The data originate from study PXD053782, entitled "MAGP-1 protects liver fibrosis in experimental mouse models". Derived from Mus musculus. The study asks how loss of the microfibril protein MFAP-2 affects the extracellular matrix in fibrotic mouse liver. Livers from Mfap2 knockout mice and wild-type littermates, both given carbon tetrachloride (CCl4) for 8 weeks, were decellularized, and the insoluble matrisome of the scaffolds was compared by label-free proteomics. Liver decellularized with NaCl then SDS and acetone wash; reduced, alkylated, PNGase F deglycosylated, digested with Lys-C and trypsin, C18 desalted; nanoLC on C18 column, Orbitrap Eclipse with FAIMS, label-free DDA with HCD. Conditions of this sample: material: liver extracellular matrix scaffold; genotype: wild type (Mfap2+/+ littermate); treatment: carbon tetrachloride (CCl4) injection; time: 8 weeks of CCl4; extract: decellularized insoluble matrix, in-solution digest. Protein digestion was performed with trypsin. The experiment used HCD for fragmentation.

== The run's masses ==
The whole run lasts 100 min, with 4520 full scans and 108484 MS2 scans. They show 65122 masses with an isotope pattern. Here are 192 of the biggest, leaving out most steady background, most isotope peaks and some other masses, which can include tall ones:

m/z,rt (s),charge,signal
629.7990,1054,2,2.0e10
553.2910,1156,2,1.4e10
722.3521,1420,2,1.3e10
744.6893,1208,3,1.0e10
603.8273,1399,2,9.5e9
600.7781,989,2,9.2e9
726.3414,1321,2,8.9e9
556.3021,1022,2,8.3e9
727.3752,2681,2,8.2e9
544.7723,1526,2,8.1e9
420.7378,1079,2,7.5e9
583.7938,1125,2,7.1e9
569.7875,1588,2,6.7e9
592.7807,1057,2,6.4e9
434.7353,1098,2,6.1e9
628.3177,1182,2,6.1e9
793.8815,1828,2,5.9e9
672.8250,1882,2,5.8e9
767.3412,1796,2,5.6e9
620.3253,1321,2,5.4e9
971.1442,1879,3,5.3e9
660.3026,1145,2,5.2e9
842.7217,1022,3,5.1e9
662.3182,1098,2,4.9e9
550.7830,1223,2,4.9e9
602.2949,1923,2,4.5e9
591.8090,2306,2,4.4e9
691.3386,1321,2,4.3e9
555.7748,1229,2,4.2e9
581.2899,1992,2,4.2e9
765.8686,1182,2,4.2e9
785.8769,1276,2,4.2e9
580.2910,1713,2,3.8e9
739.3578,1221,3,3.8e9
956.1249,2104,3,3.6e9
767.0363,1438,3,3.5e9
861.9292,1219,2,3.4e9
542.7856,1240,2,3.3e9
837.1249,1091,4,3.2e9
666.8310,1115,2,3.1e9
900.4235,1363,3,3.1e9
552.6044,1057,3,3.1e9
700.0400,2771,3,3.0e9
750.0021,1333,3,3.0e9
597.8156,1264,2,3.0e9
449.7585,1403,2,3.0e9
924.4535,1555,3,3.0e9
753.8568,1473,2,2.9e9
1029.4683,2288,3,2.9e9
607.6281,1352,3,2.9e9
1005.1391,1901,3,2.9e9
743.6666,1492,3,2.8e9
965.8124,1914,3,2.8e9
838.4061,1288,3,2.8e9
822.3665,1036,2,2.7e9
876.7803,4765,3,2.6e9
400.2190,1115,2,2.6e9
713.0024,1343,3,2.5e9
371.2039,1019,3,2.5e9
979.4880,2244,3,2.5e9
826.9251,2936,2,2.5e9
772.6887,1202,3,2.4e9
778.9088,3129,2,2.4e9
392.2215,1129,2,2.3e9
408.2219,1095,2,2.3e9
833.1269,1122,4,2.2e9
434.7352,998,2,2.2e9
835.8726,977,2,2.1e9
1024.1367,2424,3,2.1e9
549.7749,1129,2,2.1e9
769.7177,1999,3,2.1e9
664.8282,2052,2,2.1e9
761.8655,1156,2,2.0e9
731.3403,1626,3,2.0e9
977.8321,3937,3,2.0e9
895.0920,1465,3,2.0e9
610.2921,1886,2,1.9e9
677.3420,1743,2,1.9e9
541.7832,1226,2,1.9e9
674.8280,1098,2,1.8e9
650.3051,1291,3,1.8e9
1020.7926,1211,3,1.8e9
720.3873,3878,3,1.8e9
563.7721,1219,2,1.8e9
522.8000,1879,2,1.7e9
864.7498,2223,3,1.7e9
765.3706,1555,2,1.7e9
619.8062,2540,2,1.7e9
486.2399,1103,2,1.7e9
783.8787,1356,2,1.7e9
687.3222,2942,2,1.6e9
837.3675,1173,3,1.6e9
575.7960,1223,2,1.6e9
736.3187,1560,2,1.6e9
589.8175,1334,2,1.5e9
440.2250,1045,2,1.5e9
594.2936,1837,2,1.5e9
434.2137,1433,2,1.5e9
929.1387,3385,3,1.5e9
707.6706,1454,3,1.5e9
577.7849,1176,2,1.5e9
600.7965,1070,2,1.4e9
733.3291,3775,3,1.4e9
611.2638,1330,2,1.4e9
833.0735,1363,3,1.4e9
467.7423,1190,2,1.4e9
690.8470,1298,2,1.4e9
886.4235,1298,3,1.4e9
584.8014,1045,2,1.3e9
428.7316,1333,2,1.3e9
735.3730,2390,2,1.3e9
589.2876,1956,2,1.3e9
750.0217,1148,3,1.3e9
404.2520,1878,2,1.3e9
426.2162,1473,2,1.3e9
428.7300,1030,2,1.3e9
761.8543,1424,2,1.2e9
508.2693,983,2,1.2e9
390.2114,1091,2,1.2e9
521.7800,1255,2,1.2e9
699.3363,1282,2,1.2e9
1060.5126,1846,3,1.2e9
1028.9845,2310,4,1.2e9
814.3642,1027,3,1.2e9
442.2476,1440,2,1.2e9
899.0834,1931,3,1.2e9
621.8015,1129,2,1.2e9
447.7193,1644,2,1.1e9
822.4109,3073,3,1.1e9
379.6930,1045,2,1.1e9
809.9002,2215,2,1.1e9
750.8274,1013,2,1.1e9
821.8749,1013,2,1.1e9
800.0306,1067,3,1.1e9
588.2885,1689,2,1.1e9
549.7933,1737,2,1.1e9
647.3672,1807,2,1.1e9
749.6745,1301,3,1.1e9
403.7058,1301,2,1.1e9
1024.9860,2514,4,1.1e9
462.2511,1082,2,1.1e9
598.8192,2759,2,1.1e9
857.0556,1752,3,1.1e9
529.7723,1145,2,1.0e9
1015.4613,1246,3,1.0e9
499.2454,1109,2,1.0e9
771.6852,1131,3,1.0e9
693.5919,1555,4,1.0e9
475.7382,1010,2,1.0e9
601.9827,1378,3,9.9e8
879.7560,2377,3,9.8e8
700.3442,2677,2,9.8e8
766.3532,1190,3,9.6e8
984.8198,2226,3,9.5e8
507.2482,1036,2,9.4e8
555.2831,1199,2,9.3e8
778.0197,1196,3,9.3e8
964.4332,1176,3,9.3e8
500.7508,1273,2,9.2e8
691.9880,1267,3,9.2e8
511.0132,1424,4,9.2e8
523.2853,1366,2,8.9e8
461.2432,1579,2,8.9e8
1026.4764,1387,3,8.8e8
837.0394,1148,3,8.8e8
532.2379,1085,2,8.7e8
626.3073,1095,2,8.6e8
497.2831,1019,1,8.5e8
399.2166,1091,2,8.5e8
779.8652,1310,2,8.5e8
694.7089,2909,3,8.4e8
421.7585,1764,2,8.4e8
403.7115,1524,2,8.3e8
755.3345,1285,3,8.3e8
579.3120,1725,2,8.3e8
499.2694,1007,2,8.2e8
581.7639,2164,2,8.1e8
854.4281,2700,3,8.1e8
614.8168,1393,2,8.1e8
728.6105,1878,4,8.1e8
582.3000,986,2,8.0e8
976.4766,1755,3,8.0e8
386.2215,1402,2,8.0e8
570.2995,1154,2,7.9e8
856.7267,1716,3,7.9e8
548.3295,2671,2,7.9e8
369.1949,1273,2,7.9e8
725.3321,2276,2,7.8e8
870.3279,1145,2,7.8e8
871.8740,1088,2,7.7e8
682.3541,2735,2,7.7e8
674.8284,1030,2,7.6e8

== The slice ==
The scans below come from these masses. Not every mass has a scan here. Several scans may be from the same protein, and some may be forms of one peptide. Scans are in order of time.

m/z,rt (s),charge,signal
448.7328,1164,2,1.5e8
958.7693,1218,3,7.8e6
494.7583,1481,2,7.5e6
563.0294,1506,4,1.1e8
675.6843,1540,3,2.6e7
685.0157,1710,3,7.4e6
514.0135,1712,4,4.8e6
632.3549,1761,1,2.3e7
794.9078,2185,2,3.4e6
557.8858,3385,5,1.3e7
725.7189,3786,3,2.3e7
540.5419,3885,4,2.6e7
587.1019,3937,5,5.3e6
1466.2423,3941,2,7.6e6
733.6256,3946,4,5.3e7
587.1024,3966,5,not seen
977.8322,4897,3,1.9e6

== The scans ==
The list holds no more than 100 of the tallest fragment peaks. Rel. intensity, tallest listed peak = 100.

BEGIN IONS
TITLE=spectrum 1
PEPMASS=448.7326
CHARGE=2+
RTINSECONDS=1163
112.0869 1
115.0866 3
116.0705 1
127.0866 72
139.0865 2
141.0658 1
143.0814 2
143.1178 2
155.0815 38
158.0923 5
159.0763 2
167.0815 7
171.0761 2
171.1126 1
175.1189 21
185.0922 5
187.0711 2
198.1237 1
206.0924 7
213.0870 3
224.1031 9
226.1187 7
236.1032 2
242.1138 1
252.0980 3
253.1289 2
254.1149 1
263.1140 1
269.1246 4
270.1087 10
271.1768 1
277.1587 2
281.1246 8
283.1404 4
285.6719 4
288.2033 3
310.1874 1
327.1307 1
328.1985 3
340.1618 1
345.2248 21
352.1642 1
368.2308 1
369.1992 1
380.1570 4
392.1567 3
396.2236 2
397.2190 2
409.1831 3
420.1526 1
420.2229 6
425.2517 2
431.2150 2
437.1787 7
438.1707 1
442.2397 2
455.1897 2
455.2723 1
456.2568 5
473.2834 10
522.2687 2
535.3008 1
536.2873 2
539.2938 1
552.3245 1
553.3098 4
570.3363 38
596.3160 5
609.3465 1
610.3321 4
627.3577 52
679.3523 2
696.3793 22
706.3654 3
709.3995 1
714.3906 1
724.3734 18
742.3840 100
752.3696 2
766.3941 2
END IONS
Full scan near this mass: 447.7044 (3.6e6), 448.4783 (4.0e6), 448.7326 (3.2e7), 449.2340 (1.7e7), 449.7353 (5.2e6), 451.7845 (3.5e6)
What each peak is: y1 = 175.1189, y2 = 288.2033, y3 = 345.2248, y4 = 473.2834, y5 = 570.3363, y5++ = 285.6719, y6 = 627.3577, y7 = 742.3840, y8++ = 420.2229, b2 = 155.0815, b3 = 270.1087, b4 = 327.1307, y1-NH3 = 158.0923, y2-NH3 = 271.1768, y3-NH3 = 328.1985, y4-H2O = 455.2723, y4-NH3 = 456.2568, y5-NH3 = 553.3098, y5-NH3++ = 277.1587, y6-NH3 = 610.3321, y7-H2O = 724.3734, b3-H2O = 252.0980, a2 = 127.0866, a3 = 242.1138, internal GI-CO = 143.1178, internal GI = 171.1126, internal PS[Formyl]-CO = 185.0922, internal PQ-CO = 198.1237, internal PS[Formyl] = 213.0870, internal PQ = 226.1187, internal GPQ = 283.1404, internal GPQG = 340.1618, internal PQGI = 396.2236, Imm-R-NH3 = 112.0869
Likeliest peptide: GPS[Formyl]GPQGIR
Estimated probability: 90%
Protein: Collagen alpha-2(I) chain (Col1a2, Q01149)

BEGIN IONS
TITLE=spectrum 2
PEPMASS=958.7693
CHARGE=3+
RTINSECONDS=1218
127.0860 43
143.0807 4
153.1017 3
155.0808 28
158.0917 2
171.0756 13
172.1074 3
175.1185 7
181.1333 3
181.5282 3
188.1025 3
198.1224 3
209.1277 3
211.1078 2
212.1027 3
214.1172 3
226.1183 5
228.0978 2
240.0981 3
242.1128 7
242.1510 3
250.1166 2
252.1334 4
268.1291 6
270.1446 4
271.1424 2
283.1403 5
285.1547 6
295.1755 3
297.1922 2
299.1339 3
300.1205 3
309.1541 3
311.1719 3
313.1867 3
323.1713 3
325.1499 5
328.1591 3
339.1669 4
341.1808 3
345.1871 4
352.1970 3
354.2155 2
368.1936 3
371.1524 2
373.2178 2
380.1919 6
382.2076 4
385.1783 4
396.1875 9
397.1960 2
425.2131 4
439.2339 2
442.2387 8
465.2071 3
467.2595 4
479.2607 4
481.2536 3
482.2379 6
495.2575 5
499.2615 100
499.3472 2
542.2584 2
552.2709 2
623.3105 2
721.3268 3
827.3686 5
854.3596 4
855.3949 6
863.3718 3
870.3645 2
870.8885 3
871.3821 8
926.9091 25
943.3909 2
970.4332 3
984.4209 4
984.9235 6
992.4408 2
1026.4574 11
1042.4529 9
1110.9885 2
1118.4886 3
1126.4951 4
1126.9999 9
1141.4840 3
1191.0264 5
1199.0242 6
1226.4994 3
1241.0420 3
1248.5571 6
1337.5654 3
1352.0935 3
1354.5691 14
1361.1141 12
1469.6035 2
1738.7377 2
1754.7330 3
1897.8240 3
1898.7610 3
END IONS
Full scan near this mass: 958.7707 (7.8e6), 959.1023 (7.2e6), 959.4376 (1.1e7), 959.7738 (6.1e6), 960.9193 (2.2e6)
What each peak is: y1 = 175.1185, y3 = 345.1871, y4 = 442.2387, y5 = 499.2615, y9 = 871.3821, y11 = 1042.4529, y15++ = 721.3268, y20++ = 926.9091, y24++ = 1118.4886, b2 = 155.0808, b3 = 268.1291, b4 = 325.1499, b5 = 396.1875, b6 = 495.2575, b7 = 552.2709, y1-NH3 = 158.0917, y3-NH3 = 328.1591, y4-NH3 = 425.2131, y5-NH3 = 482.2379, y6-NH3++ = 299.1339, y9-NH3 = 854.3596, y30-NH3++ = 1352.0935, b3-H2O = 250.1166, a2 = 127.0860, a5 = 368.1936, a6 = 467.2595, internal P[Oxidation]G-CO = 143.0807, internal P[Oxidation]G = 171.0756, internal PP[Oxidation] = 211.1078, internal VN = 214.1172, internal GAP = 226.1183, internal NP[Oxidation] = 228.0978, internal P[Oxidation]GA = 242.1128, internal P[Oxidation]GV = 270.1446, internal GAPG = 283.1403, internal GAVG = 285.1547, internal PP[Oxidation]GA = 339.1669, internal P[Oxidation]GAV = 341.1808
Likeliest peptide: GPP[Oxidation]GAVGSP[Oxidation]GVNGAPGEAGRDGNP[Oxidation]GSDGPP[Oxidation]GR
Estimated probability: 15%
Other possibilities: GPP[Oxidation]GAVGSP[Oxidation]GVNGAP[Oxidation]GEAGRDGNPGSDGPP[Oxidation]GR [15%]; GPPGAVGSP[Oxidation]GVNGAP[Oxidation]GEAGRDGNP[Oxidation]GSDGPP[Oxidation]GR [5%]
Too few site-determining ions to place the modification firmly.
Protein: Collagen alpha-2(I) chain (Col1a2, Q01149), if the peptide is right

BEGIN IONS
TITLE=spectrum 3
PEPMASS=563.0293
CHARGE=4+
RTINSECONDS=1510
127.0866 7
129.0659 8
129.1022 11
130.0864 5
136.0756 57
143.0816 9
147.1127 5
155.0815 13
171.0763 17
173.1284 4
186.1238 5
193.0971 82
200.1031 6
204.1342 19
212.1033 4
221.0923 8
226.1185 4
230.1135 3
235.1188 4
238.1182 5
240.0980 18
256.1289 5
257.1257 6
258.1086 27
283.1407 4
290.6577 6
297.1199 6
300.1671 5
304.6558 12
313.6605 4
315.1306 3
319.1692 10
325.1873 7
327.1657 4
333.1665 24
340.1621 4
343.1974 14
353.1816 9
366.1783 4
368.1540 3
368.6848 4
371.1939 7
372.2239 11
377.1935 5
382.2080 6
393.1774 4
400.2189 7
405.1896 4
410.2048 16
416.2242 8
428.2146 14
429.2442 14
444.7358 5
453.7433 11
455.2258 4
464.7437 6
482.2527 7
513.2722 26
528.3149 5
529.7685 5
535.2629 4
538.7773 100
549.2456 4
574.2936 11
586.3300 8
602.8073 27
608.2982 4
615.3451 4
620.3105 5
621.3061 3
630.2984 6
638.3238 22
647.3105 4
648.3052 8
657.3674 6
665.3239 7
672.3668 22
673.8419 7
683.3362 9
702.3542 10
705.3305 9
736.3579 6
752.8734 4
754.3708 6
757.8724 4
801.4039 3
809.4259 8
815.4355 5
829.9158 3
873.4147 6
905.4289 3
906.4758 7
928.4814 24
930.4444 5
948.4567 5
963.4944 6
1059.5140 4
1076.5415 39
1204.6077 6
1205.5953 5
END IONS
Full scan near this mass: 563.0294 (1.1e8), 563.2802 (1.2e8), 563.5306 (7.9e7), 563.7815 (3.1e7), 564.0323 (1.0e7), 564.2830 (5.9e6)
What each peak is: y1 = 147.1127, y2 = 204.1342, y4 = 372.2239, y5 = 429.2442, y6 = 528.3149, y7 = 615.3451, y8 = 672.3668, y9 = 809.4259, y10 = 906.4758, y10++ = 453.7433, y11 = 963.4944, y11++ = 482.2527, y12 = 1076.5415, y12++ = 538.7773, y13++ = 574.2936, y14 = 1204.6077, y14++ = 602.8073, y15++ = 638.3238, y16++ = 673.8419, y17++ = 702.3542, y18++ = 752.8734, y19++ = 801.4039, y20++ = 829.9158, y22+++ = 620.3105, b2 = 221.0923, b7 = 648.3052, y1-H2O = 129.1022, y1-NH3 = 130.0864, y2-H2O = 186.1238, y10-H2O++ = 444.7358, y12-NH3 = 1059.5140, y12-H2O++ = 529.7685, y16-NH3++ = 665.3239, b22-H2O++ = 930.4444, a2 = 193.0971, internal GP-CO = 127.0866, internal GA = 129.0659, internal AA = 143.0816, internal GP = 155.0815, internal P[Oxidation]G = 171.0763, internal GAA = 200.1031, internal TGA-H2O = 212.1033, internal GPA = 226.1185, internal TGA = 230.1135, internal PH = 235.1188, internal GPT-H2O = 238.1182, internal P[Oxidation]GS-H2O = 240.0980, internal GPT = 256.1289, internal GAAG = 257.1257, internal P[Oxidation]GS = 258.1086, internal GPAG = 283.1407, internal VGPA = 325.1873, internal PTGA = 327.1657, internal P[Oxidation]GSI = 371.1939, internal P[Oxidation]GPH = 405.1896, internal P[Oxidation]GSIG = 428.2146, internal PTGAAG = 455.2258, internal PHGSVG = 535.2629, Imm-Y = 136.0756
Likeliest peptide: GYP[Oxidation]GSIGPTGAAGAP[Oxidation]GPHGSVGPAGK
Estimated probability: 70%
Protein: Collagen alpha-2(I) chain (Col1a2, Q01149), if the peptide is right

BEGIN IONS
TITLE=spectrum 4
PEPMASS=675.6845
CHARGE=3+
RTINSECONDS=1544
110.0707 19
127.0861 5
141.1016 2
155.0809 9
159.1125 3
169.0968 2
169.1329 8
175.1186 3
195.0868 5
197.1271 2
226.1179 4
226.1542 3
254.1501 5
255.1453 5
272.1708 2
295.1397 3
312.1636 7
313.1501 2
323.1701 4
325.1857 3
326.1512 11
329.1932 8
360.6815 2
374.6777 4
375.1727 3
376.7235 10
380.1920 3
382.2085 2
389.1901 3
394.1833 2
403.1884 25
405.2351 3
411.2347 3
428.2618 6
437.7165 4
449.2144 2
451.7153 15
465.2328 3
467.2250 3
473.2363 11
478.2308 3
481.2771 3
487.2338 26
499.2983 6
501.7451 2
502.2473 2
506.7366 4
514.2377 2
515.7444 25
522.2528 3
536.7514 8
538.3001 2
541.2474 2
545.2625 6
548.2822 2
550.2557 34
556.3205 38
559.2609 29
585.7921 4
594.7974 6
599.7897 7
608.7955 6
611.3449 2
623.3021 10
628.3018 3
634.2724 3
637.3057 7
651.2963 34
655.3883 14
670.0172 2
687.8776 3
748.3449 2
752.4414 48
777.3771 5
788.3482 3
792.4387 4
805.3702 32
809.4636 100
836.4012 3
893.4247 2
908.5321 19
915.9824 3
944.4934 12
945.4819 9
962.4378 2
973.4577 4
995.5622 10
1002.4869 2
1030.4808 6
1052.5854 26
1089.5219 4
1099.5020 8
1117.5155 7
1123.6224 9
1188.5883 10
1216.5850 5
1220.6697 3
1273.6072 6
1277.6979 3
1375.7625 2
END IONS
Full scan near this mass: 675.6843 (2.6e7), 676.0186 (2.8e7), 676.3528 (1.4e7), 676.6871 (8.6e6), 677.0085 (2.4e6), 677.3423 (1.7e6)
What each peak is: y1 = 175.1186, y2 = 272.1708, y3 = 329.1932, y4 = 428.2618, y5 = 499.2983, y6 = 556.3205, y7 = 655.3883, y8 = 752.4414, y8++ = 376.7235, y9 = 809.4636, y9++ = 405.2351, y10 = 908.5321, y11 = 995.5622, y12 = 1052.5854, y13 = 1123.6224, y14 = 1220.6697, y15 = 1277.6979, y16++ = 687.8776, y20++ = 915.9824, y21++ = 944.4934, b2 = 195.0868, b4 = 465.2328, b5 = 522.2528, b6 = 651.2963, b6++ = 326.1512, b7 = 748.3449, b7++ = 374.6777, b8 = 805.3702, b8++ = 403.1884, b9++ = 451.7153, b10 = 973.4577, b10++ = 487.2338, b11 = 1030.4808, b11++ = 515.7444, b12 = 1117.5155, b12++ = 559.2609, b13 = 1216.5850, b13++ = 608.7955, b14 = 1273.6072, b14++ = 637.3057, y2-NH3 = 255.1453, y3-NH3 = 312.1636, y4-NH3 = 411.2347, y9-NH3 = 792.4387, b6-NH3 = 634.2724, b8-NH3 = 788.3482, b8-H2O++ = 394.1833, b10-H2O++ = 478.2308, b11-H2O++ = 506.7366, b12-H2O = 1099.5020, b12-H2O++ = 550.2557, b13-H2O++ = 599.7897, b14-H2O++ = 628.3018, a6 = 623.3021, a8 = 777.3771, a11 = 1002.4869, a12 = 1089.5219, a13 = 1188.5883, internal PG-CO = 127.0861, internal PA-CO = 141.1016, internal PG = 155.0809, internal PA = 169.0968, internal PV-CO = 169.1329, internal PV = 197.1271, internal GPA = 226.1179, internal VGP = 254.1501, internal PAGS = 313.1501, internal PGPA = 323.1701, internal PVGA = 325.1857, internal PGPAG = 380.1920, internal PGPAGS = 467.2250, internal PVGAVG = 481.2771, Imm-H = 110.0707
Likeliest peptide: HGNRGEPGPAGSVGPVGAVGPR
Estimated probability: 99%
Protein: Collagen alpha-2(I) chain (Col1a2, Q01149)

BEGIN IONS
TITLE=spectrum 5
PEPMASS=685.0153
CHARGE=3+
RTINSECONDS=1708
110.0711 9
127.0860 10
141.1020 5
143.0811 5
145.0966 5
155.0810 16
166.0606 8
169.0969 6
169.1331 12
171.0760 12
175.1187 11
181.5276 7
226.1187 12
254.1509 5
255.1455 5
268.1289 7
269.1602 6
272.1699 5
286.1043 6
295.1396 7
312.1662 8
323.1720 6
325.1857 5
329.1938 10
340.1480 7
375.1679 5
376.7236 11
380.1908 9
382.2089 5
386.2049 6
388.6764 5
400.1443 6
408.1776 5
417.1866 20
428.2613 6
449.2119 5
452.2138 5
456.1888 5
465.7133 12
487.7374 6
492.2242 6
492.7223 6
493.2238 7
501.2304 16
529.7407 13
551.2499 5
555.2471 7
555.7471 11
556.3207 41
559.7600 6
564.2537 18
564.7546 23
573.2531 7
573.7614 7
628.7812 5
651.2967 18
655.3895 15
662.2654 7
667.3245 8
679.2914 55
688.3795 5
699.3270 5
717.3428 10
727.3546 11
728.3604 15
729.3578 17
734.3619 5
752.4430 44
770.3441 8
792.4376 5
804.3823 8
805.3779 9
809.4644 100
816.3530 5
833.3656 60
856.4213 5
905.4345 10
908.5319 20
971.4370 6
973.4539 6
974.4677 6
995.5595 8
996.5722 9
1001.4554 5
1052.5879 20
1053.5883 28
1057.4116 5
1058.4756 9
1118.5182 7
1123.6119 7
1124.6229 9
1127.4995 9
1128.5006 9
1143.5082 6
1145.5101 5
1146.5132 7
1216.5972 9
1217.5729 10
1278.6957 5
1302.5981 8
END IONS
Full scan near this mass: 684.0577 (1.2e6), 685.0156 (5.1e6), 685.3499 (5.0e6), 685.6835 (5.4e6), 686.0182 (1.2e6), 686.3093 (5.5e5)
Compared with scan 4, the neutral mass is about 27.99 Da heavier. Shared peaks include scan 4's y7, y8, y8++, y9, y10, y11, y12 and y13. Moved by the same mass, divided by the ion's charge: scan 4's b4 to 493.2238, b6 to 679.2914, b6++ to 340.1480, b7++ to 388.6764, b8 to 833.3656.
What each peak is: y1 = 175.1187, y2 = 272.1699, y3 = 329.1938, y4 = 428.2613, y6 = 556.3207, y7 = 655.3895, y8 = 752.4430, y8++ = 376.7236, y9 = 809.4644, y10 = 908.5319, y11 = 995.5595, y12 = 1052.5879, y13 = 1123.6119, b1 = 166.0606, b4 = 493.2238, b6 = 679.2914, b6++ = 340.1480, b7++ = 388.6764, b8 = 833.3656, b8++ = 417.1866, b9++ = 465.7133, b10 = 1001.4554, b10++ = 501.2304, b11 = 1058.4756, b11++ = 529.7407, b12 = 1145.5101, b12++ = 573.2531, b14++ = 651.2967, y2-NH3 = 255.1455, y3-NH3 = 312.1662, y9-NH3 = 792.4376, b6-NH3 = 662.2654, b8-H2O++ = 408.1776, b10-H2O++ = 492.2242, b10-NH3++ = 492.7223, b12-H2O = 1127.4995, b12-H2O++ = 564.2537, b18-H2O++ = 804.3823, a10 = 973.4539, internal PG-CO = 127.0860, internal PA-CO = 141.1020, internal PG = 155.0810, internal PA = 169.0969, internal GPA = 226.1187, internal VGP = 254.1509, internal PGPA = 323.1720, internal PVGA = 325.1857, internal PGPAG = 380.1908, Imm-H = 110.0711, b12-H2O++ isotope = 564.7546, y13 isotope = 1124.6229, b12-H2O isotope = 1128.5006
Likeliest peptide: [Formyl]-HGNRGEPGPAGSVGPVGAVGPR
Estimated probability: 90%
Protein: Collagen alpha-2(I) chain (Col1a2, Q01149)

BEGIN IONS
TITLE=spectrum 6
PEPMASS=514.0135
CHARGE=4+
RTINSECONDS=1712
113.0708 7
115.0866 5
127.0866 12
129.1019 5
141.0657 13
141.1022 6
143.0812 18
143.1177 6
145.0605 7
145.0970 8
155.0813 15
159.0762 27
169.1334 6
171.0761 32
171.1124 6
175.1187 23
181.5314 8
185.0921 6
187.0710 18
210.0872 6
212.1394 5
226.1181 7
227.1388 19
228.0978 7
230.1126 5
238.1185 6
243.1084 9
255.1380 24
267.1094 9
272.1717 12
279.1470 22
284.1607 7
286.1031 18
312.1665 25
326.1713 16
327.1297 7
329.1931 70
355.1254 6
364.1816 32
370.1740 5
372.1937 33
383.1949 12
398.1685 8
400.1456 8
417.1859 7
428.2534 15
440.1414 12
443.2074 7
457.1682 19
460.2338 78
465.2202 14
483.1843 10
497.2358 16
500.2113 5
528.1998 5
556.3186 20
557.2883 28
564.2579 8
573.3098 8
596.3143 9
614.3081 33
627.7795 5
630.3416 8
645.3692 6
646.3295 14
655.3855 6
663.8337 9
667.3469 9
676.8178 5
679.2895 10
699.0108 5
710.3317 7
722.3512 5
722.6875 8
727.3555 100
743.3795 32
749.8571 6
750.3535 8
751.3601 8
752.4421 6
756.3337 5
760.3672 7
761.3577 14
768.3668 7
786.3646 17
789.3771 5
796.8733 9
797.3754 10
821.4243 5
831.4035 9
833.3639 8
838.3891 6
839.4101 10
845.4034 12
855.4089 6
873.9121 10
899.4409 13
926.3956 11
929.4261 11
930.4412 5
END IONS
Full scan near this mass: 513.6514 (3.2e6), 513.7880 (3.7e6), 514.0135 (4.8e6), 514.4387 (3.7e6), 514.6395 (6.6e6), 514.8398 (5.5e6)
What each peak is: y1 = 175.1187, y2 = 272.1717, y3 = 329.1931, y6 = 556.3186, y7 = 655.3855, y8 = 752.4421, b6 = 679.2895, b8 = 833.3639, b8++ = 417.1859, y3-NH3 = 312.1665, y15-H2O++ = 630.3416
Likeliest peptide: [Formyl]-HGNRGEPGPAGSVGPVGAVGPR
Estimated probability: 40%
Protein: Collagen alpha-2(I) chain (Col1a2, Q01149), if the peptide is right

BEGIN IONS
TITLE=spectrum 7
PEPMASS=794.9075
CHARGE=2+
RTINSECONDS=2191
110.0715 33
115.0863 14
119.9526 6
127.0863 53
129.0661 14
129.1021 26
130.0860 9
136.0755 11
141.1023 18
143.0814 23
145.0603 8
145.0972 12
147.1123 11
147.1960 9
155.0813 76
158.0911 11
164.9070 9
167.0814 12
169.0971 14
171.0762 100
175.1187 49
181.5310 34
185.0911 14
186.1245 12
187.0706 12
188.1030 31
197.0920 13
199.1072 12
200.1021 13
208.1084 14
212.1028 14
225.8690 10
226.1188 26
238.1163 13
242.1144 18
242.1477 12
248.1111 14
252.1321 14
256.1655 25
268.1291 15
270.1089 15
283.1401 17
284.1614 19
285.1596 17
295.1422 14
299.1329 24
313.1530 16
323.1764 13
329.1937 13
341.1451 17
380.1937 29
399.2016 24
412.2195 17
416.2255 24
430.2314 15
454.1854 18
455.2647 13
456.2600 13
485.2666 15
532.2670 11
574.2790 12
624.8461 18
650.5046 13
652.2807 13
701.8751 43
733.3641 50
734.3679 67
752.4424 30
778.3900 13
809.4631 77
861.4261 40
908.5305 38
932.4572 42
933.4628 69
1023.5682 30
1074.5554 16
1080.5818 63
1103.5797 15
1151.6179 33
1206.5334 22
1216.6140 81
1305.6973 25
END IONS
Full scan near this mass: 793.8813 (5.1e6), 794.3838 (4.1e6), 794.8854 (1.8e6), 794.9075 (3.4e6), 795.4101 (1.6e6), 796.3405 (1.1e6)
Compared with scan 5, the neutral mass is about 464.22 Da lighter. Recurring here: scan 5's y1, y3, y8, y9 and y10.
What each peak is: y1 = 175.1187, y3 = 329.1937, y8 = 752.4424, y9 = 809.4631, y10 = 908.5305, y11 = 1023.5682, y12 = 1080.5818, y13 = 1151.6179, y14++ = 624.8461, y15 = 1305.6973, y16++ = 701.8751, b2 = 187.0706, b4 = 341.1451, y1-NH3 = 158.0911, a4 = 313.1530, internal GPA = 226.1188, internal PGP = 252.1321, internal GPAG = 283.1401, internal PGPAG = 380.1937
Likeliest peptide: GEPGPAGS[Formyl]VGPVGAVGPR
Estimated probability: 90%
Protein: Collagen alpha-2(I) chain (Col1a2, Q01149)

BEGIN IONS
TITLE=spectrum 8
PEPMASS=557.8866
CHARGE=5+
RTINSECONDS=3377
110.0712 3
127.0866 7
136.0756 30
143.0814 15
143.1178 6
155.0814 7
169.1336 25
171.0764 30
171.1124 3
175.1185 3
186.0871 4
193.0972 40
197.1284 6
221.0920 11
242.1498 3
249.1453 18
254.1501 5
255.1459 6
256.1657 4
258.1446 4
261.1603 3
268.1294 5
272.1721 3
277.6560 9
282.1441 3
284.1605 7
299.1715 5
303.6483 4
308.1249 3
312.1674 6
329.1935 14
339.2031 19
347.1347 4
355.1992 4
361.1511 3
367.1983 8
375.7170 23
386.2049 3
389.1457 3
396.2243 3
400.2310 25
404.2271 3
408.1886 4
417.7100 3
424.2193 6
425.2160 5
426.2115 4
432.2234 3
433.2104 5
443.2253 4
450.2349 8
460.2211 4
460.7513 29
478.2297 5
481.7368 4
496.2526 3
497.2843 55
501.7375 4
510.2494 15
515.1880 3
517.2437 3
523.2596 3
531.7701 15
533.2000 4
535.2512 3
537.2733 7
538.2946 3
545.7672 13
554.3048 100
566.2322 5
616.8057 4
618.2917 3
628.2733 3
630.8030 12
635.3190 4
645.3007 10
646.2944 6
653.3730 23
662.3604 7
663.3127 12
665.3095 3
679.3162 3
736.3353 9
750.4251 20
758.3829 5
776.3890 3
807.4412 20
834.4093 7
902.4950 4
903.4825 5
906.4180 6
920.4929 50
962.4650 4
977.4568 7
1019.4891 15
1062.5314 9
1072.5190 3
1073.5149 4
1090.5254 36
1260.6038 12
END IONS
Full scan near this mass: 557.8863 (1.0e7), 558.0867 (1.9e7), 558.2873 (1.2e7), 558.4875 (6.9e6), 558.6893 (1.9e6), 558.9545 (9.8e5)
What each peak is: y1 = 175.1185, y2 = 272.1721, y3 = 329.1935, y4 = 400.2310, y5 = 497.2843, y5++ = 249.1453, y6 = 554.3048, y6++ = 277.6560, y7 = 653.3730, y8 = 750.4251, y8++ = 375.7170, y9 = 807.4412, y9++ = 404.2271, y10 = 920.4929, y10++ = 460.7513, b2 = 221.0920, b3 = 308.1249, b5 = 478.2297, b7 = 663.3127, b8 = 776.3890, y2-NH3 = 255.1459, y3-NH3 = 312.1674, y6-NH3 = 537.2733, b4-H2O = 347.1347, b5-H2O = 460.2211, b7-H2O = 645.3007, b8-H2O = 758.3829, a2 = 193.0972, a5 = 450.2349, a7 = 635.3190, internal GP-CO = 127.0866, internal P[Oxidation]G-CO = 143.0814, internal GL-CO = 143.1178, internal GP = 155.0814, internal PV-CO = 169.1336, internal P[Oxidation]G = 171.0764, internal GL = 171.1124, internal QG = 186.0871, internal PV = 197.1284, internal LQ = 242.1498, internal GPV = 254.1501, internal SGL = 258.1446, internal P[Oxidation]GP = 268.1294, internal GLP[Oxidation] = 284.1605, internal GLQ = 299.1715, internal P[Oxidation]GLA = 355.1992, internal P[Oxidation]GPV = 367.1983, internal SGLQ = 386.2049, internal P[Oxidation]GPVG = 424.2193, Imm-H = 110.0712, Imm-Y = 136.0756
Likeliest peptide: GYSGLQGLP[Oxidation]GLAGLHGDQGAP[Oxidation]GPVGPAGPR
Estimated probability: 60%
Protein: Collagen alpha-2(I) chain (Col1a2, Q01149), if the peptide is right

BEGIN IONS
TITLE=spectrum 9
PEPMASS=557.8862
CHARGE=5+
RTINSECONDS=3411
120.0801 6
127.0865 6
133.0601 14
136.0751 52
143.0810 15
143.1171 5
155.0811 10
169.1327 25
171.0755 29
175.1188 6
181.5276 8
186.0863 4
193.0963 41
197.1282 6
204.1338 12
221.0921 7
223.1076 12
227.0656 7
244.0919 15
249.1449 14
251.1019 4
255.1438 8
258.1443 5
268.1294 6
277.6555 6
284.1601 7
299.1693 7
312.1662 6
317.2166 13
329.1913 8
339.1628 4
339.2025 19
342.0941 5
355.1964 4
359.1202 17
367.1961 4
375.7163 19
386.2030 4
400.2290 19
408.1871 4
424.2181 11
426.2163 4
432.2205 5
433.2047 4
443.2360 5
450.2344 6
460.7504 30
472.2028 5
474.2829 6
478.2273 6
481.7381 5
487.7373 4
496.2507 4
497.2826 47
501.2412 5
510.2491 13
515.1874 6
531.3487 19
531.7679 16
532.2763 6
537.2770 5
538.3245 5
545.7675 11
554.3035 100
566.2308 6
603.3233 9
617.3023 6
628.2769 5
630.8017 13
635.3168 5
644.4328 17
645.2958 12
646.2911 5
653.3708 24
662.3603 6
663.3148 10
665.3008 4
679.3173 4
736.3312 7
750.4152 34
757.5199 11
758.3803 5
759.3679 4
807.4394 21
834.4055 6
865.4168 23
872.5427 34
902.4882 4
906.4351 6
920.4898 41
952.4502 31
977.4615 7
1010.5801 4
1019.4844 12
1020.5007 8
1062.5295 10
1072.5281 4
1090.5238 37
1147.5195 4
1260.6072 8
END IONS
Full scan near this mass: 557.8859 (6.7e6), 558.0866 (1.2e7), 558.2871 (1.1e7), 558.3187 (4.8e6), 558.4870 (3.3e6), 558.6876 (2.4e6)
What each peak is: y1 = 175.1188, y3 = 329.1913, y4 = 400.2290, y5 = 497.2826, y5++ = 249.1449, y6 = 554.3035, y6++ = 277.6555, y7 = 653.3708, y8++ = 375.7163, y9 = 807.4394, y10 = 920.4898, y10++ = 460.7504, b2 = 221.0921, b5 = 478.2273, b7 = 663.3148, y2-NH3 = 255.1438, y3-NH3 = 312.1662, y6-NH3 = 537.2770, b7-H2O = 645.2958, b8-H2O = 758.3803, b8-NH3 = 759.3679, a2 = 193.0963, a5 = 450.2344, a7 = 635.3168, internal GP-CO = 127.0865, internal P[Oxidation]G-CO = 143.0810, internal GP = 155.0811, internal PV-CO = 169.1327, internal P[Oxidation]G = 171.0755, internal QG = 186.0863, internal PV = 197.1282, internal YS-CO = 223.1076, internal DQ = 244.0919, internal YS = 251.1019, internal SGL = 258.1443, internal P[Oxidation]GP = 268.1294, internal GLP[Oxidation] = 284.1601, internal GLQ = 299.1693, internal AP[Oxidation]GP = 339.1628, internal P[Oxidation]GLA = 355.1964, internal P[Oxidation]GPV = 367.1961, internal SGLQ = 386.2030, internal P[Oxidation]GPVG = 424.2181, Imm-Y = 136.0751
Likeliest peptide: GYSGLQGLP[Oxidation]GLAGLHGDQGAP[Oxidation]GPVGPAGPR
Estimated probability: 35%
Protein: Collagen alpha-2(I) chain (Col1a2, Q01149), if the peptide is right

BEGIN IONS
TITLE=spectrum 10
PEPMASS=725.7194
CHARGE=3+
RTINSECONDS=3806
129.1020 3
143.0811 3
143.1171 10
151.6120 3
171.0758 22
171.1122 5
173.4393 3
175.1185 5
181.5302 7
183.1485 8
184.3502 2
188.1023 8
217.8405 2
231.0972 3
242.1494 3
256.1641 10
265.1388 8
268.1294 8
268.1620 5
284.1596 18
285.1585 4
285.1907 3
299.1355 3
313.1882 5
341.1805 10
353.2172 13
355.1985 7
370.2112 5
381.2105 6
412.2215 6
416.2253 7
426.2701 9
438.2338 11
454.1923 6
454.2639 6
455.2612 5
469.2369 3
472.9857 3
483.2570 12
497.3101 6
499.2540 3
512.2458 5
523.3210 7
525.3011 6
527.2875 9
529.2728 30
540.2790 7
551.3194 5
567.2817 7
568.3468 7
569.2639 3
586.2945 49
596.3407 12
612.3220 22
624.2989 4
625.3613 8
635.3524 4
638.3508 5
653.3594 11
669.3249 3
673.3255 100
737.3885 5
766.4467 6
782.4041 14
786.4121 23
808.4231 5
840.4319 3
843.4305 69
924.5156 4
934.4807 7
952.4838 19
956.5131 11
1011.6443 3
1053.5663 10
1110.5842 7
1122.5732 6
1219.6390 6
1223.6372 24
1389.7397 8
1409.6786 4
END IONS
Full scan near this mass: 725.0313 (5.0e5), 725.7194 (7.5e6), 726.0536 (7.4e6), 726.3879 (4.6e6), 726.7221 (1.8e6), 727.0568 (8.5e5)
What each peak is: y1 = 175.1185, y4 = 416.2253, y5 = 529.2728, y5++ = 265.1388, y6 = 586.2945, y7 = 673.3255, y8 = 786.4121, y9 = 843.4305, y10 = 956.5131, y11 = 1053.5663, y11++ = 527.2875, y12 = 1110.5842, y13 = 1223.6372, y13++ = 612.3220, b2 = 171.1122, b3 = 284.1596, b4 = 341.1805, b5 = 454.2639, b6 = 525.3011, b8 = 653.3594, b9 = 766.4467, b13 = 1122.5732, b14 = 1219.6390, b16 = 1389.7397, y5-NH3 = 512.2458, y6-NH3 = 569.2639, b8-H2O = 635.3524, a2 = 143.1171, a3 = 256.1641, a4 = 313.1882, a5 = 426.2701, a6 = 497.3101, a8 = 625.3613, internal P[Oxidation]G-CO = 143.0811, internal P[Oxidation]G = 171.0758, internal GIA = 242.1494, internal P[Oxidation]GP = 268.1294, internal P[Oxidation]GIA = 355.1985, internal P[Oxidation]GPL = 381.2105, internal P[Oxidation]GIAG = 412.2215, internal P[Oxidation]GPLG = 438.2338, internal P[Oxidation]GIAGA = 483.2570, internal P[Oxidation]GPLGI = 551.3194
Likeliest peptide: GLP[Oxidation]GIAGALGEP[Oxidation]GPLGISGP[Oxidation]P[Oxidation]GAR
Estimated probability: 75%
Protein: Collagen alpha-2(I) chain (Col1a2, Q01149), if the peptide is right

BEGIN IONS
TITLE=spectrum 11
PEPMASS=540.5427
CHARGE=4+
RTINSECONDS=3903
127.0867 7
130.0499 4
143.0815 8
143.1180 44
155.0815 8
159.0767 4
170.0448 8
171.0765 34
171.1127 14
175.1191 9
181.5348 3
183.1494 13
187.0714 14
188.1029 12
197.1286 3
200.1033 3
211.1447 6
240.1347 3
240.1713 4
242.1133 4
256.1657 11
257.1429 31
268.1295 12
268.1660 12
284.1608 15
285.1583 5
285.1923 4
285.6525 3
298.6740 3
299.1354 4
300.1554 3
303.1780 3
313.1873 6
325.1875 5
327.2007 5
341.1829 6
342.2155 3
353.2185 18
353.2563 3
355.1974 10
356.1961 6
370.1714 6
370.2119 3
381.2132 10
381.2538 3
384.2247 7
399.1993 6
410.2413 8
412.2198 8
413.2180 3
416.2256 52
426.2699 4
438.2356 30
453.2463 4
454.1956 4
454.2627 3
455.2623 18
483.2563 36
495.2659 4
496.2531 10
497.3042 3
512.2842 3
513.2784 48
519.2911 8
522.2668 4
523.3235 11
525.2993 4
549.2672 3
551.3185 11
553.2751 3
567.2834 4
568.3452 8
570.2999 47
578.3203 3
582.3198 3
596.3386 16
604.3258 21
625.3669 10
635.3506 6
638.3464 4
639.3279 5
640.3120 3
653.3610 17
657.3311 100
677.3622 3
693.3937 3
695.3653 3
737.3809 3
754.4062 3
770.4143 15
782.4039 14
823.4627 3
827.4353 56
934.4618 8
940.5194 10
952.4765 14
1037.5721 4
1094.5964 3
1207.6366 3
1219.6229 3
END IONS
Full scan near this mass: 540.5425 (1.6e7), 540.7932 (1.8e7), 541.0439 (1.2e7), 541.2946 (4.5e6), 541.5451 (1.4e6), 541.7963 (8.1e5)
What each peak is: y1 = 175.1191, y3 = 303.1780, y4 = 416.2256, y5 = 513.2784, y5++ = 257.1429, y6 = 570.2999, y6++ = 285.6525, y7 = 657.3311, y8 = 770.4143, y9 = 827.4353, y10 = 940.5194, y11 = 1037.5721, y11++ = 519.2911, y12 = 1094.5964, y13 = 1207.6366, y13++ = 604.3258, b2 = 171.1127, b3 = 284.1608, b4 = 341.1829, b5 = 454.2627, b6 = 525.2993, b7 = 582.3198, b8 = 653.3610, b10 = 823.4627, b14 = 1219.6229, y4-NH3 = 399.1993, y4-NH3++ = 200.1033, y5-NH3 = 496.2531, y6-NH3 = 553.2751, y7-H2O = 639.3279, y7-NH3 = 640.3120, b8-H2O = 635.3506, a2 = 143.1180, a3 = 256.1657, a4 = 313.1873, a5 = 426.2699, a6 = 497.3042, a8 = 625.3669, internal GP-CO = 127.0867, internal P[Oxidation]G-CO = 143.0815, internal GP = 155.0815, internal GE-CO = 159.0767, internal P[Oxidation]G = 171.0765, internal PL-CO = 183.1494, internal GE = 187.0714, internal PL = 211.1447, internal SGP = 242.1133, internal P[Oxidation]GP = 268.1295, internal GPL = 268.1660, internal LGE = 300.1554, internal GPLG = 325.1875, internal P[Oxidation]GIA = 355.1974, internal P[Oxidation]GPL = 381.2132, internal P[Oxidation]GIAG = 412.2198, internal P[Oxidation]GPLG = 438.2356, internal P[Oxidation]GIAGA = 483.2563, internal P[Oxidation]GPLGI = 551.3185
Likeliest peptide: GLP[Oxidation]GIAGALGEP[Oxidation]GPLGISGPP[Oxidation]GAR
Estimated probability: 70%
Protein: Collagen alpha-2(I) chain (Col1a2, Q01149), if the peptide is right

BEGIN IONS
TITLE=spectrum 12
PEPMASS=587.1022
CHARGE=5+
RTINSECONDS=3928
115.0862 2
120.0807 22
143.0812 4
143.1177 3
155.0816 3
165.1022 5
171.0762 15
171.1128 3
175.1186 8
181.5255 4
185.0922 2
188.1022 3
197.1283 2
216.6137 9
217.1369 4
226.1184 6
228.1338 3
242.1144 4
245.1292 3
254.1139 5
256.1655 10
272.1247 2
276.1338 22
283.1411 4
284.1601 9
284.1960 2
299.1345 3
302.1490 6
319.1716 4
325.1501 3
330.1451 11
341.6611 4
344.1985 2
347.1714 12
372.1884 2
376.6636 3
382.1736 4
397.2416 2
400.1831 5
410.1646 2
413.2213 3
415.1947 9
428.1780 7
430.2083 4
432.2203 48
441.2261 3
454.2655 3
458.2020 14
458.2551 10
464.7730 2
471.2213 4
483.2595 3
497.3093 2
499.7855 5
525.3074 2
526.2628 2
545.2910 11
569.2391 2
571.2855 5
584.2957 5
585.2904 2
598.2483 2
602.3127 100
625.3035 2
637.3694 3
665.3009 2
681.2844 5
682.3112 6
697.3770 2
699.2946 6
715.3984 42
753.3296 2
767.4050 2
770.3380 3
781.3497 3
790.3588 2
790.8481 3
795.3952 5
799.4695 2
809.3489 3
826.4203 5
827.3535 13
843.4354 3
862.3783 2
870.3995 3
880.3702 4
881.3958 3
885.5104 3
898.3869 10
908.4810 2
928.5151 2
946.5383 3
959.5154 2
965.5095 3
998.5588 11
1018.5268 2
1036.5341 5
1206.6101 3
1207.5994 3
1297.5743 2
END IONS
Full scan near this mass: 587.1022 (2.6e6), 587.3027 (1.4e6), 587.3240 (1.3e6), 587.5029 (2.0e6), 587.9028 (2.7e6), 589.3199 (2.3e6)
What each peak is: y1 = 175.1186, y3 = 319.1716, y4 = 432.2203, y4++ = 216.6137, y9 = 885.5104, y10 = 998.5588, y10++ = 499.7855, b2 = 155.0816, b3 = 242.1144, b4 = 299.1345, b5 = 428.1780, b7 = 598.2483, b8 = 699.2946, b9 = 770.3380, b10 = 827.3535, b11 = 898.3869, b16 = 1297.5743, y2-NH3 = 245.1292, y3-NH3 = 302.1490, y4-NH3 = 415.1947, y6-NH3 = 585.2904, b5-H2O = 410.1646, b8-H2O = 681.2844, b10-H2O = 809.3489, b11-H2O = 880.3702, a5 = 400.1831, a11 = 870.3995, internal AGP = 226.1184, internal P[Oxidation]GT-H2O = 254.1139, internal P[Oxidation]GT = 272.1247, internal GPQ = 283.1411, internal P[Oxidation]GI = 284.1601, internal GLL = 284.1960, internal P[Oxidation]GIL = 397.2416, internal P[Oxidation]GILG = 454.2655, internal P[Oxidation]GTAGA = 471.2213
Likeliest peptide: GPSGEP[Oxidation]GTAGAP[Oxidation]GTAGPQGLLGAP[Oxidation]GILGLP[Oxidation]GSR
Estimated probability: 70%
Protein: Collagen alpha-2(I) chain (Col1a2, Q01149), if the peptide is right

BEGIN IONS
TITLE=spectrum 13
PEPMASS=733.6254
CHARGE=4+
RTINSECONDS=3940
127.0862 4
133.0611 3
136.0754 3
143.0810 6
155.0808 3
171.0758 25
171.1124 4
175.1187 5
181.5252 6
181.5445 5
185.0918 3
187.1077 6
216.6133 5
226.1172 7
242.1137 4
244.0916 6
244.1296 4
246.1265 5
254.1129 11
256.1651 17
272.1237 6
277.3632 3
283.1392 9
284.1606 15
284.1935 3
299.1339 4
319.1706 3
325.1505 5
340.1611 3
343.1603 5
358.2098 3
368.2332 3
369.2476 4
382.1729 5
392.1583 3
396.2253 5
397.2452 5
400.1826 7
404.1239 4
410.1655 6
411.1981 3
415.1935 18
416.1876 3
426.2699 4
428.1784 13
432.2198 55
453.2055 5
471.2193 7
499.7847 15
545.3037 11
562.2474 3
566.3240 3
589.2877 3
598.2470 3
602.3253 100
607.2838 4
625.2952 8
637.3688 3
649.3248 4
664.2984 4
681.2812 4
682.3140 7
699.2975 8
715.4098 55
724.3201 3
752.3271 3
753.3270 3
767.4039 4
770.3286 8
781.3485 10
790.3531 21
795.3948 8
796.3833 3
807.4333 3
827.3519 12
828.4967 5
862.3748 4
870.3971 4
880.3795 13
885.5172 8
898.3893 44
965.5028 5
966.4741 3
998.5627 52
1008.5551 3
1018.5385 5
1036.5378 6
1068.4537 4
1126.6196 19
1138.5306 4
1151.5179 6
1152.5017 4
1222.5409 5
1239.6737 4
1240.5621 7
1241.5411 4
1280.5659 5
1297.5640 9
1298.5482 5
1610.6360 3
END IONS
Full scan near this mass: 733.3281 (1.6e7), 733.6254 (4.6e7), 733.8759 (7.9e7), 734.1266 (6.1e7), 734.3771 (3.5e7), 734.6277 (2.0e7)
What each peak is: y1 = 175.1187, y3 = 319.1706, y4 = 432.2198, y4++ = 216.6133, y5 = 545.3037, y6 = 602.3253, y7 = 715.4098, y7++ = 358.2098, y8 = 828.4967, y9 = 885.5172, y10 = 998.5627, y10++ = 499.7847, y12 = 1126.6196, b2 = 155.0808, b3 = 242.1137, b4 = 299.1339, b5 = 428.1784, b7 = 598.2470, b8 = 699.2975, b9 = 770.3286, b10 = 827.3519, b11 = 898.3893, b13 = 1068.4537, b16 = 1297.5640, y4-NH3 = 415.1935, y22-H2O++ = 1008.5551, b5-H2O = 410.1655, b8-H2O = 681.2812, b9-H2O = 752.3271, b11-H2O = 880.3795, b15-H2O = 1222.5409, a2 = 127.0862, a5 = 400.1826, a11 = 870.3971, internal P[Oxidation]G-CO = 143.0810, internal P[Oxidation]G = 171.0758, internal GL = 171.1124, internal PS = 185.0918, internal PQ = 226.1172, internal P[Oxidation]GT-H2O = 254.1129, internal P[Oxidation]GT = 272.1237, internal GPQ = 283.1392, internal P[Oxidation]GI = 284.1606, internal GPQG = 340.1611, internal P[Oxidation]GTA = 343.1603, internal PQGL = 396.2253, internal P[Oxidation]GIL = 397.2452, internal P[Oxidation]GTAGA = 471.2193
Likeliest peptide: GPSGEP[Oxidation]GTAGAP[Oxidation]GTAGPQGLLGAP[Oxidation]GILGLP[Oxidation]GSR
Estimated probability: 75%
Protein: Collagen alpha-2(I) chain (Col1a2, Q01149), if the peptide is right

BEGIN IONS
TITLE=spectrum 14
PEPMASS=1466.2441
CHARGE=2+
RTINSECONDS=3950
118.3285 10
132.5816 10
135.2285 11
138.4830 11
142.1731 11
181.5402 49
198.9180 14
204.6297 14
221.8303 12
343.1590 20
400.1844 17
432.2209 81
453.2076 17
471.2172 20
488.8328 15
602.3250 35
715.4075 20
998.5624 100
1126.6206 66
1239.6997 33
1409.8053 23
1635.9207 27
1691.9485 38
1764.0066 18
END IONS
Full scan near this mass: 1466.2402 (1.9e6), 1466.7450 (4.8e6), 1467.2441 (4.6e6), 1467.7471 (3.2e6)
What each peak is: y4 = 432.2209, y6 = 602.3250, y7 = 715.4075, y10 = 998.5624, y12 = 1126.6206, y13 = 1239.6997, y15 = 1409.8053, y18 = 1691.9485, internal P[Oxidation]GTA = 343.1590, internal P[Oxidation]GTAG = 400.1844, internal P[Oxidation]GTAGA = 471.2172
Likeliest peptide: GPSGEP[Oxidation]GTAGAP[Oxidation]GTAGPQGLLGAP[Oxidation]GILGLP[Oxidation]GSR
Estimated probability: 35%
Protein: Collagen alpha-2(I) chain (Col1a2, Q01149), if the peptide is right

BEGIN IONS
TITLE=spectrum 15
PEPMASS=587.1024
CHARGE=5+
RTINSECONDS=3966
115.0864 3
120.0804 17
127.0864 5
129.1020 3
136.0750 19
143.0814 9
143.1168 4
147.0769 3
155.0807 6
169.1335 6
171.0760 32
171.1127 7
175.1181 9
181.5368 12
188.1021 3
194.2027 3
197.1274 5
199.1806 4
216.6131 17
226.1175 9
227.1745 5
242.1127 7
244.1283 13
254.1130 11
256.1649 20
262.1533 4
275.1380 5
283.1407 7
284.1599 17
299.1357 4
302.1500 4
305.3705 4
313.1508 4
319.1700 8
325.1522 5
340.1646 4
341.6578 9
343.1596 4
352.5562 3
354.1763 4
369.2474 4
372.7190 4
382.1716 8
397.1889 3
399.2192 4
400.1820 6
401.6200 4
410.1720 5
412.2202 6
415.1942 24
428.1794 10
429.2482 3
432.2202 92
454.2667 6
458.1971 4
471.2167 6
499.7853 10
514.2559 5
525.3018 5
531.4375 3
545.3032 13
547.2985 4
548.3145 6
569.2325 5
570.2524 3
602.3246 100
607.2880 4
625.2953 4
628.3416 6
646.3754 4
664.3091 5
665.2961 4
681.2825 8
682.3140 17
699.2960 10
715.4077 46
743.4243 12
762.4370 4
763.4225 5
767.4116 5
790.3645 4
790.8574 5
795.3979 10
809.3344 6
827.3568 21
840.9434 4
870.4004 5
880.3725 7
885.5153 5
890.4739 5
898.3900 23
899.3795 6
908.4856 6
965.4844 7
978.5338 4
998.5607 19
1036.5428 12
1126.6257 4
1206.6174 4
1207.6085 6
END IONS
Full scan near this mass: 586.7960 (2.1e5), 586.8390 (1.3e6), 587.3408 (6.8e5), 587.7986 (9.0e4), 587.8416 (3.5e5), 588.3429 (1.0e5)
What each peak is: y1 = 175.1181, y2 = 262.1533, y3 = 319.1700, y4 = 432.2202, y4++ = 216.6131, y5 = 545.3032, y6 = 602.3246, y7 = 715.4077, y9 = 885.5153, y10 = 998.5607, y10++ = 499.7853, y12 = 1126.6257, b2 = 155.0807, b3 = 242.1127, b4 = 299.1357, b5 = 428.1794, b8 = 699.2960, b10 = 827.3568, b11 = 898.3900, y3-NH3 = 302.1500, y4-NH3 = 415.1942, b5-H2O = 410.1720, b8-H2O = 681.2825, b10-H2O = 809.3344, b11-H2O = 880.3725, a2 = 127.0864, a5 = 400.1820, a11 = 870.4004, internal P[Oxidation]G-CO = 143.0814, internal GL-CO = 143.1168, internal P[Oxidation]G = 171.0760, internal GL = 171.1127, internal LL-CO = 199.1806, internal PQ = 226.1175, internal LL = 227.1745, internal GPQ = 283.1407, internal P[Oxidation]GI = 284.1599, internal AGAP[Oxidation] = 313.1508, internal GPQG = 340.1646, internal P[Oxidation]GTA = 343.1596, internal AGPQ = 354.1763, internal P[Oxidation]GILG = 454.2667, internal P[Oxidation]GTAGA = 471.2167
Likeliest peptide: GPSGEP[Oxidation]GTAGAP[Oxidation]GTAGPQGLLGAP[Oxidation]GILGLP[Oxidation]GSR
Estimated probability: 65%
Protein: Collagen alpha-2(I) chain (Col1a2, Q01149), if the peptide is right

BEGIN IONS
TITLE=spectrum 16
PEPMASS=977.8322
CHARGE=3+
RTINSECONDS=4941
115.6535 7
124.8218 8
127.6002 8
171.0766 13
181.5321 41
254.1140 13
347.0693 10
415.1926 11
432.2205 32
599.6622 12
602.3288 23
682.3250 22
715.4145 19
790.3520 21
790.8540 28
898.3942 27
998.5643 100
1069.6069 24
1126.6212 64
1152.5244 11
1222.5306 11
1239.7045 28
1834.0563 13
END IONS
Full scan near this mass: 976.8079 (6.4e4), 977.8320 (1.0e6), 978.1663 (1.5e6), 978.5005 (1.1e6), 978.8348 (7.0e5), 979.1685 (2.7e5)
What each peak is: y4 = 432.2205, y6 = 602.3288, y7 = 715.4145, y10 = 998.5643, y11 = 1069.6069, y12 = 1126.6212, y13 = 1239.7045, b11 = 898.3942, y4-NH3 = 415.1926, b15-H2O = 1222.5306, internal P[Oxidation]G = 171.0766
Likeliest peptide: GPSGEP[Oxidation]GTAGAP[Oxidation]GTAGPQGLLGAP[Oxidation]GILGLP[Oxidation]GSR
Estimated probability: 30%
Other possibilities: GP[Oxidation]SGEPGTAGAP[Oxidation]GTAGPQGLLGAP[Oxidation]GILGLP[Oxidation]GSR [10%]
Too few site-determining ions to place the modification firmly.
Protein: Collagen alpha-2(I) chain (Col1a2, Q01149), if the peptide is right

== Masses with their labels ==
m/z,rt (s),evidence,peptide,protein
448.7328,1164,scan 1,GPS[Formyl]GPQGIR,Col1a2
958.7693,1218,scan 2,GPP[Oxidation]GAVGSP[Oxidation]GVNGAPGEAGRDGNP[Oxidation]GSDGPP[Oxidation]GR (only a guess),"Col1a2, if the peptide is right"
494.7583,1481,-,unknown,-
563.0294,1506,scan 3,GYP[Oxidation]GSIGPTGAAGAP[Oxidation]GPHGSVGPAGK (uncertain),"Col1a2, if the peptide is right"
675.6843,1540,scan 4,HGNRGEPGPAGSVGPVGAVGPR,Col1a2
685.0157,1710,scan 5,[Formyl]-HGNRGEPGPAGSVGPVGAVGPR,Col1a2
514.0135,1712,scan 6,[Formyl]-HGNRGEPGPAGSVGPVGAVGPR (only a guess),"Col1a2, if the peptide is right"
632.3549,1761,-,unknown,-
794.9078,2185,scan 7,GEPGPAGS[Formyl]VGPVGAVGPR,Col1a2
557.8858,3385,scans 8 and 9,GYSGLQGLP[Oxidation]GLAGLHGDQGAP[Oxidation]GPVGPAGPR (uncertain),"Col1a2, if the peptide is right"
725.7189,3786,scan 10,GLP[Oxidation]GIAGALGEP[Oxidation]GPLGISGP[Oxidation]P[Oxidation]GAR (uncertain),"Col1a2, if the peptide is right"
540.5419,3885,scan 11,GLP[Oxidation]GIAGALGEP[Oxidation]GPLGISGPP[Oxidation]GAR (uncertain),"Col1a2, if the peptide is right"
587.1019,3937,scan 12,GPSGEP[Oxidation]GTAGAP[Oxidation]GTAGPQGLLGAP[Oxidation]GILGLP[Oxidation]GSR (uncertain),"Col1a2, if the peptide is right"
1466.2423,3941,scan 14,GPSGEP[Oxidation]GTAGAP[Oxidation]GTAGPQGLLGAP[Oxidation]GILGLP[Oxidation]GSR (only a guess),"Col1a2, if the peptide is right"
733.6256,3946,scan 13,GPSGEP[Oxidation]GTAGAP[Oxidation]GTAGPQGLLGAP[Oxidation]GILGLP[Oxidation]GSR (uncertain),"Col1a2, if the peptide is right"
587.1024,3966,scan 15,GPSGEP[Oxidation]GTAGAP[Oxidation]GTAGPQGLLGAP[Oxidation]GILGLP[Oxidation]GSR (uncertain),"Col1a2, if the peptide is right"
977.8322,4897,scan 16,GPSGEP[Oxidation]GTAGAP[Oxidation]GTAGPQGLLGAP[Oxidation]GILGLP[Oxidation]GSR (only a guess),"Col1a2, if the peptide is right"

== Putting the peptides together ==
- Scans 1, 4, 5 and 7: 3 peptides of Collagen alpha-2(I) chain (Col1a2, Q01149). These scans cover residues 981-1011 of its 1372 residues. Scans 2, 3, 6, 8, 9, 10, 11, 12, 13, 14, 15 and 16 may belong here too.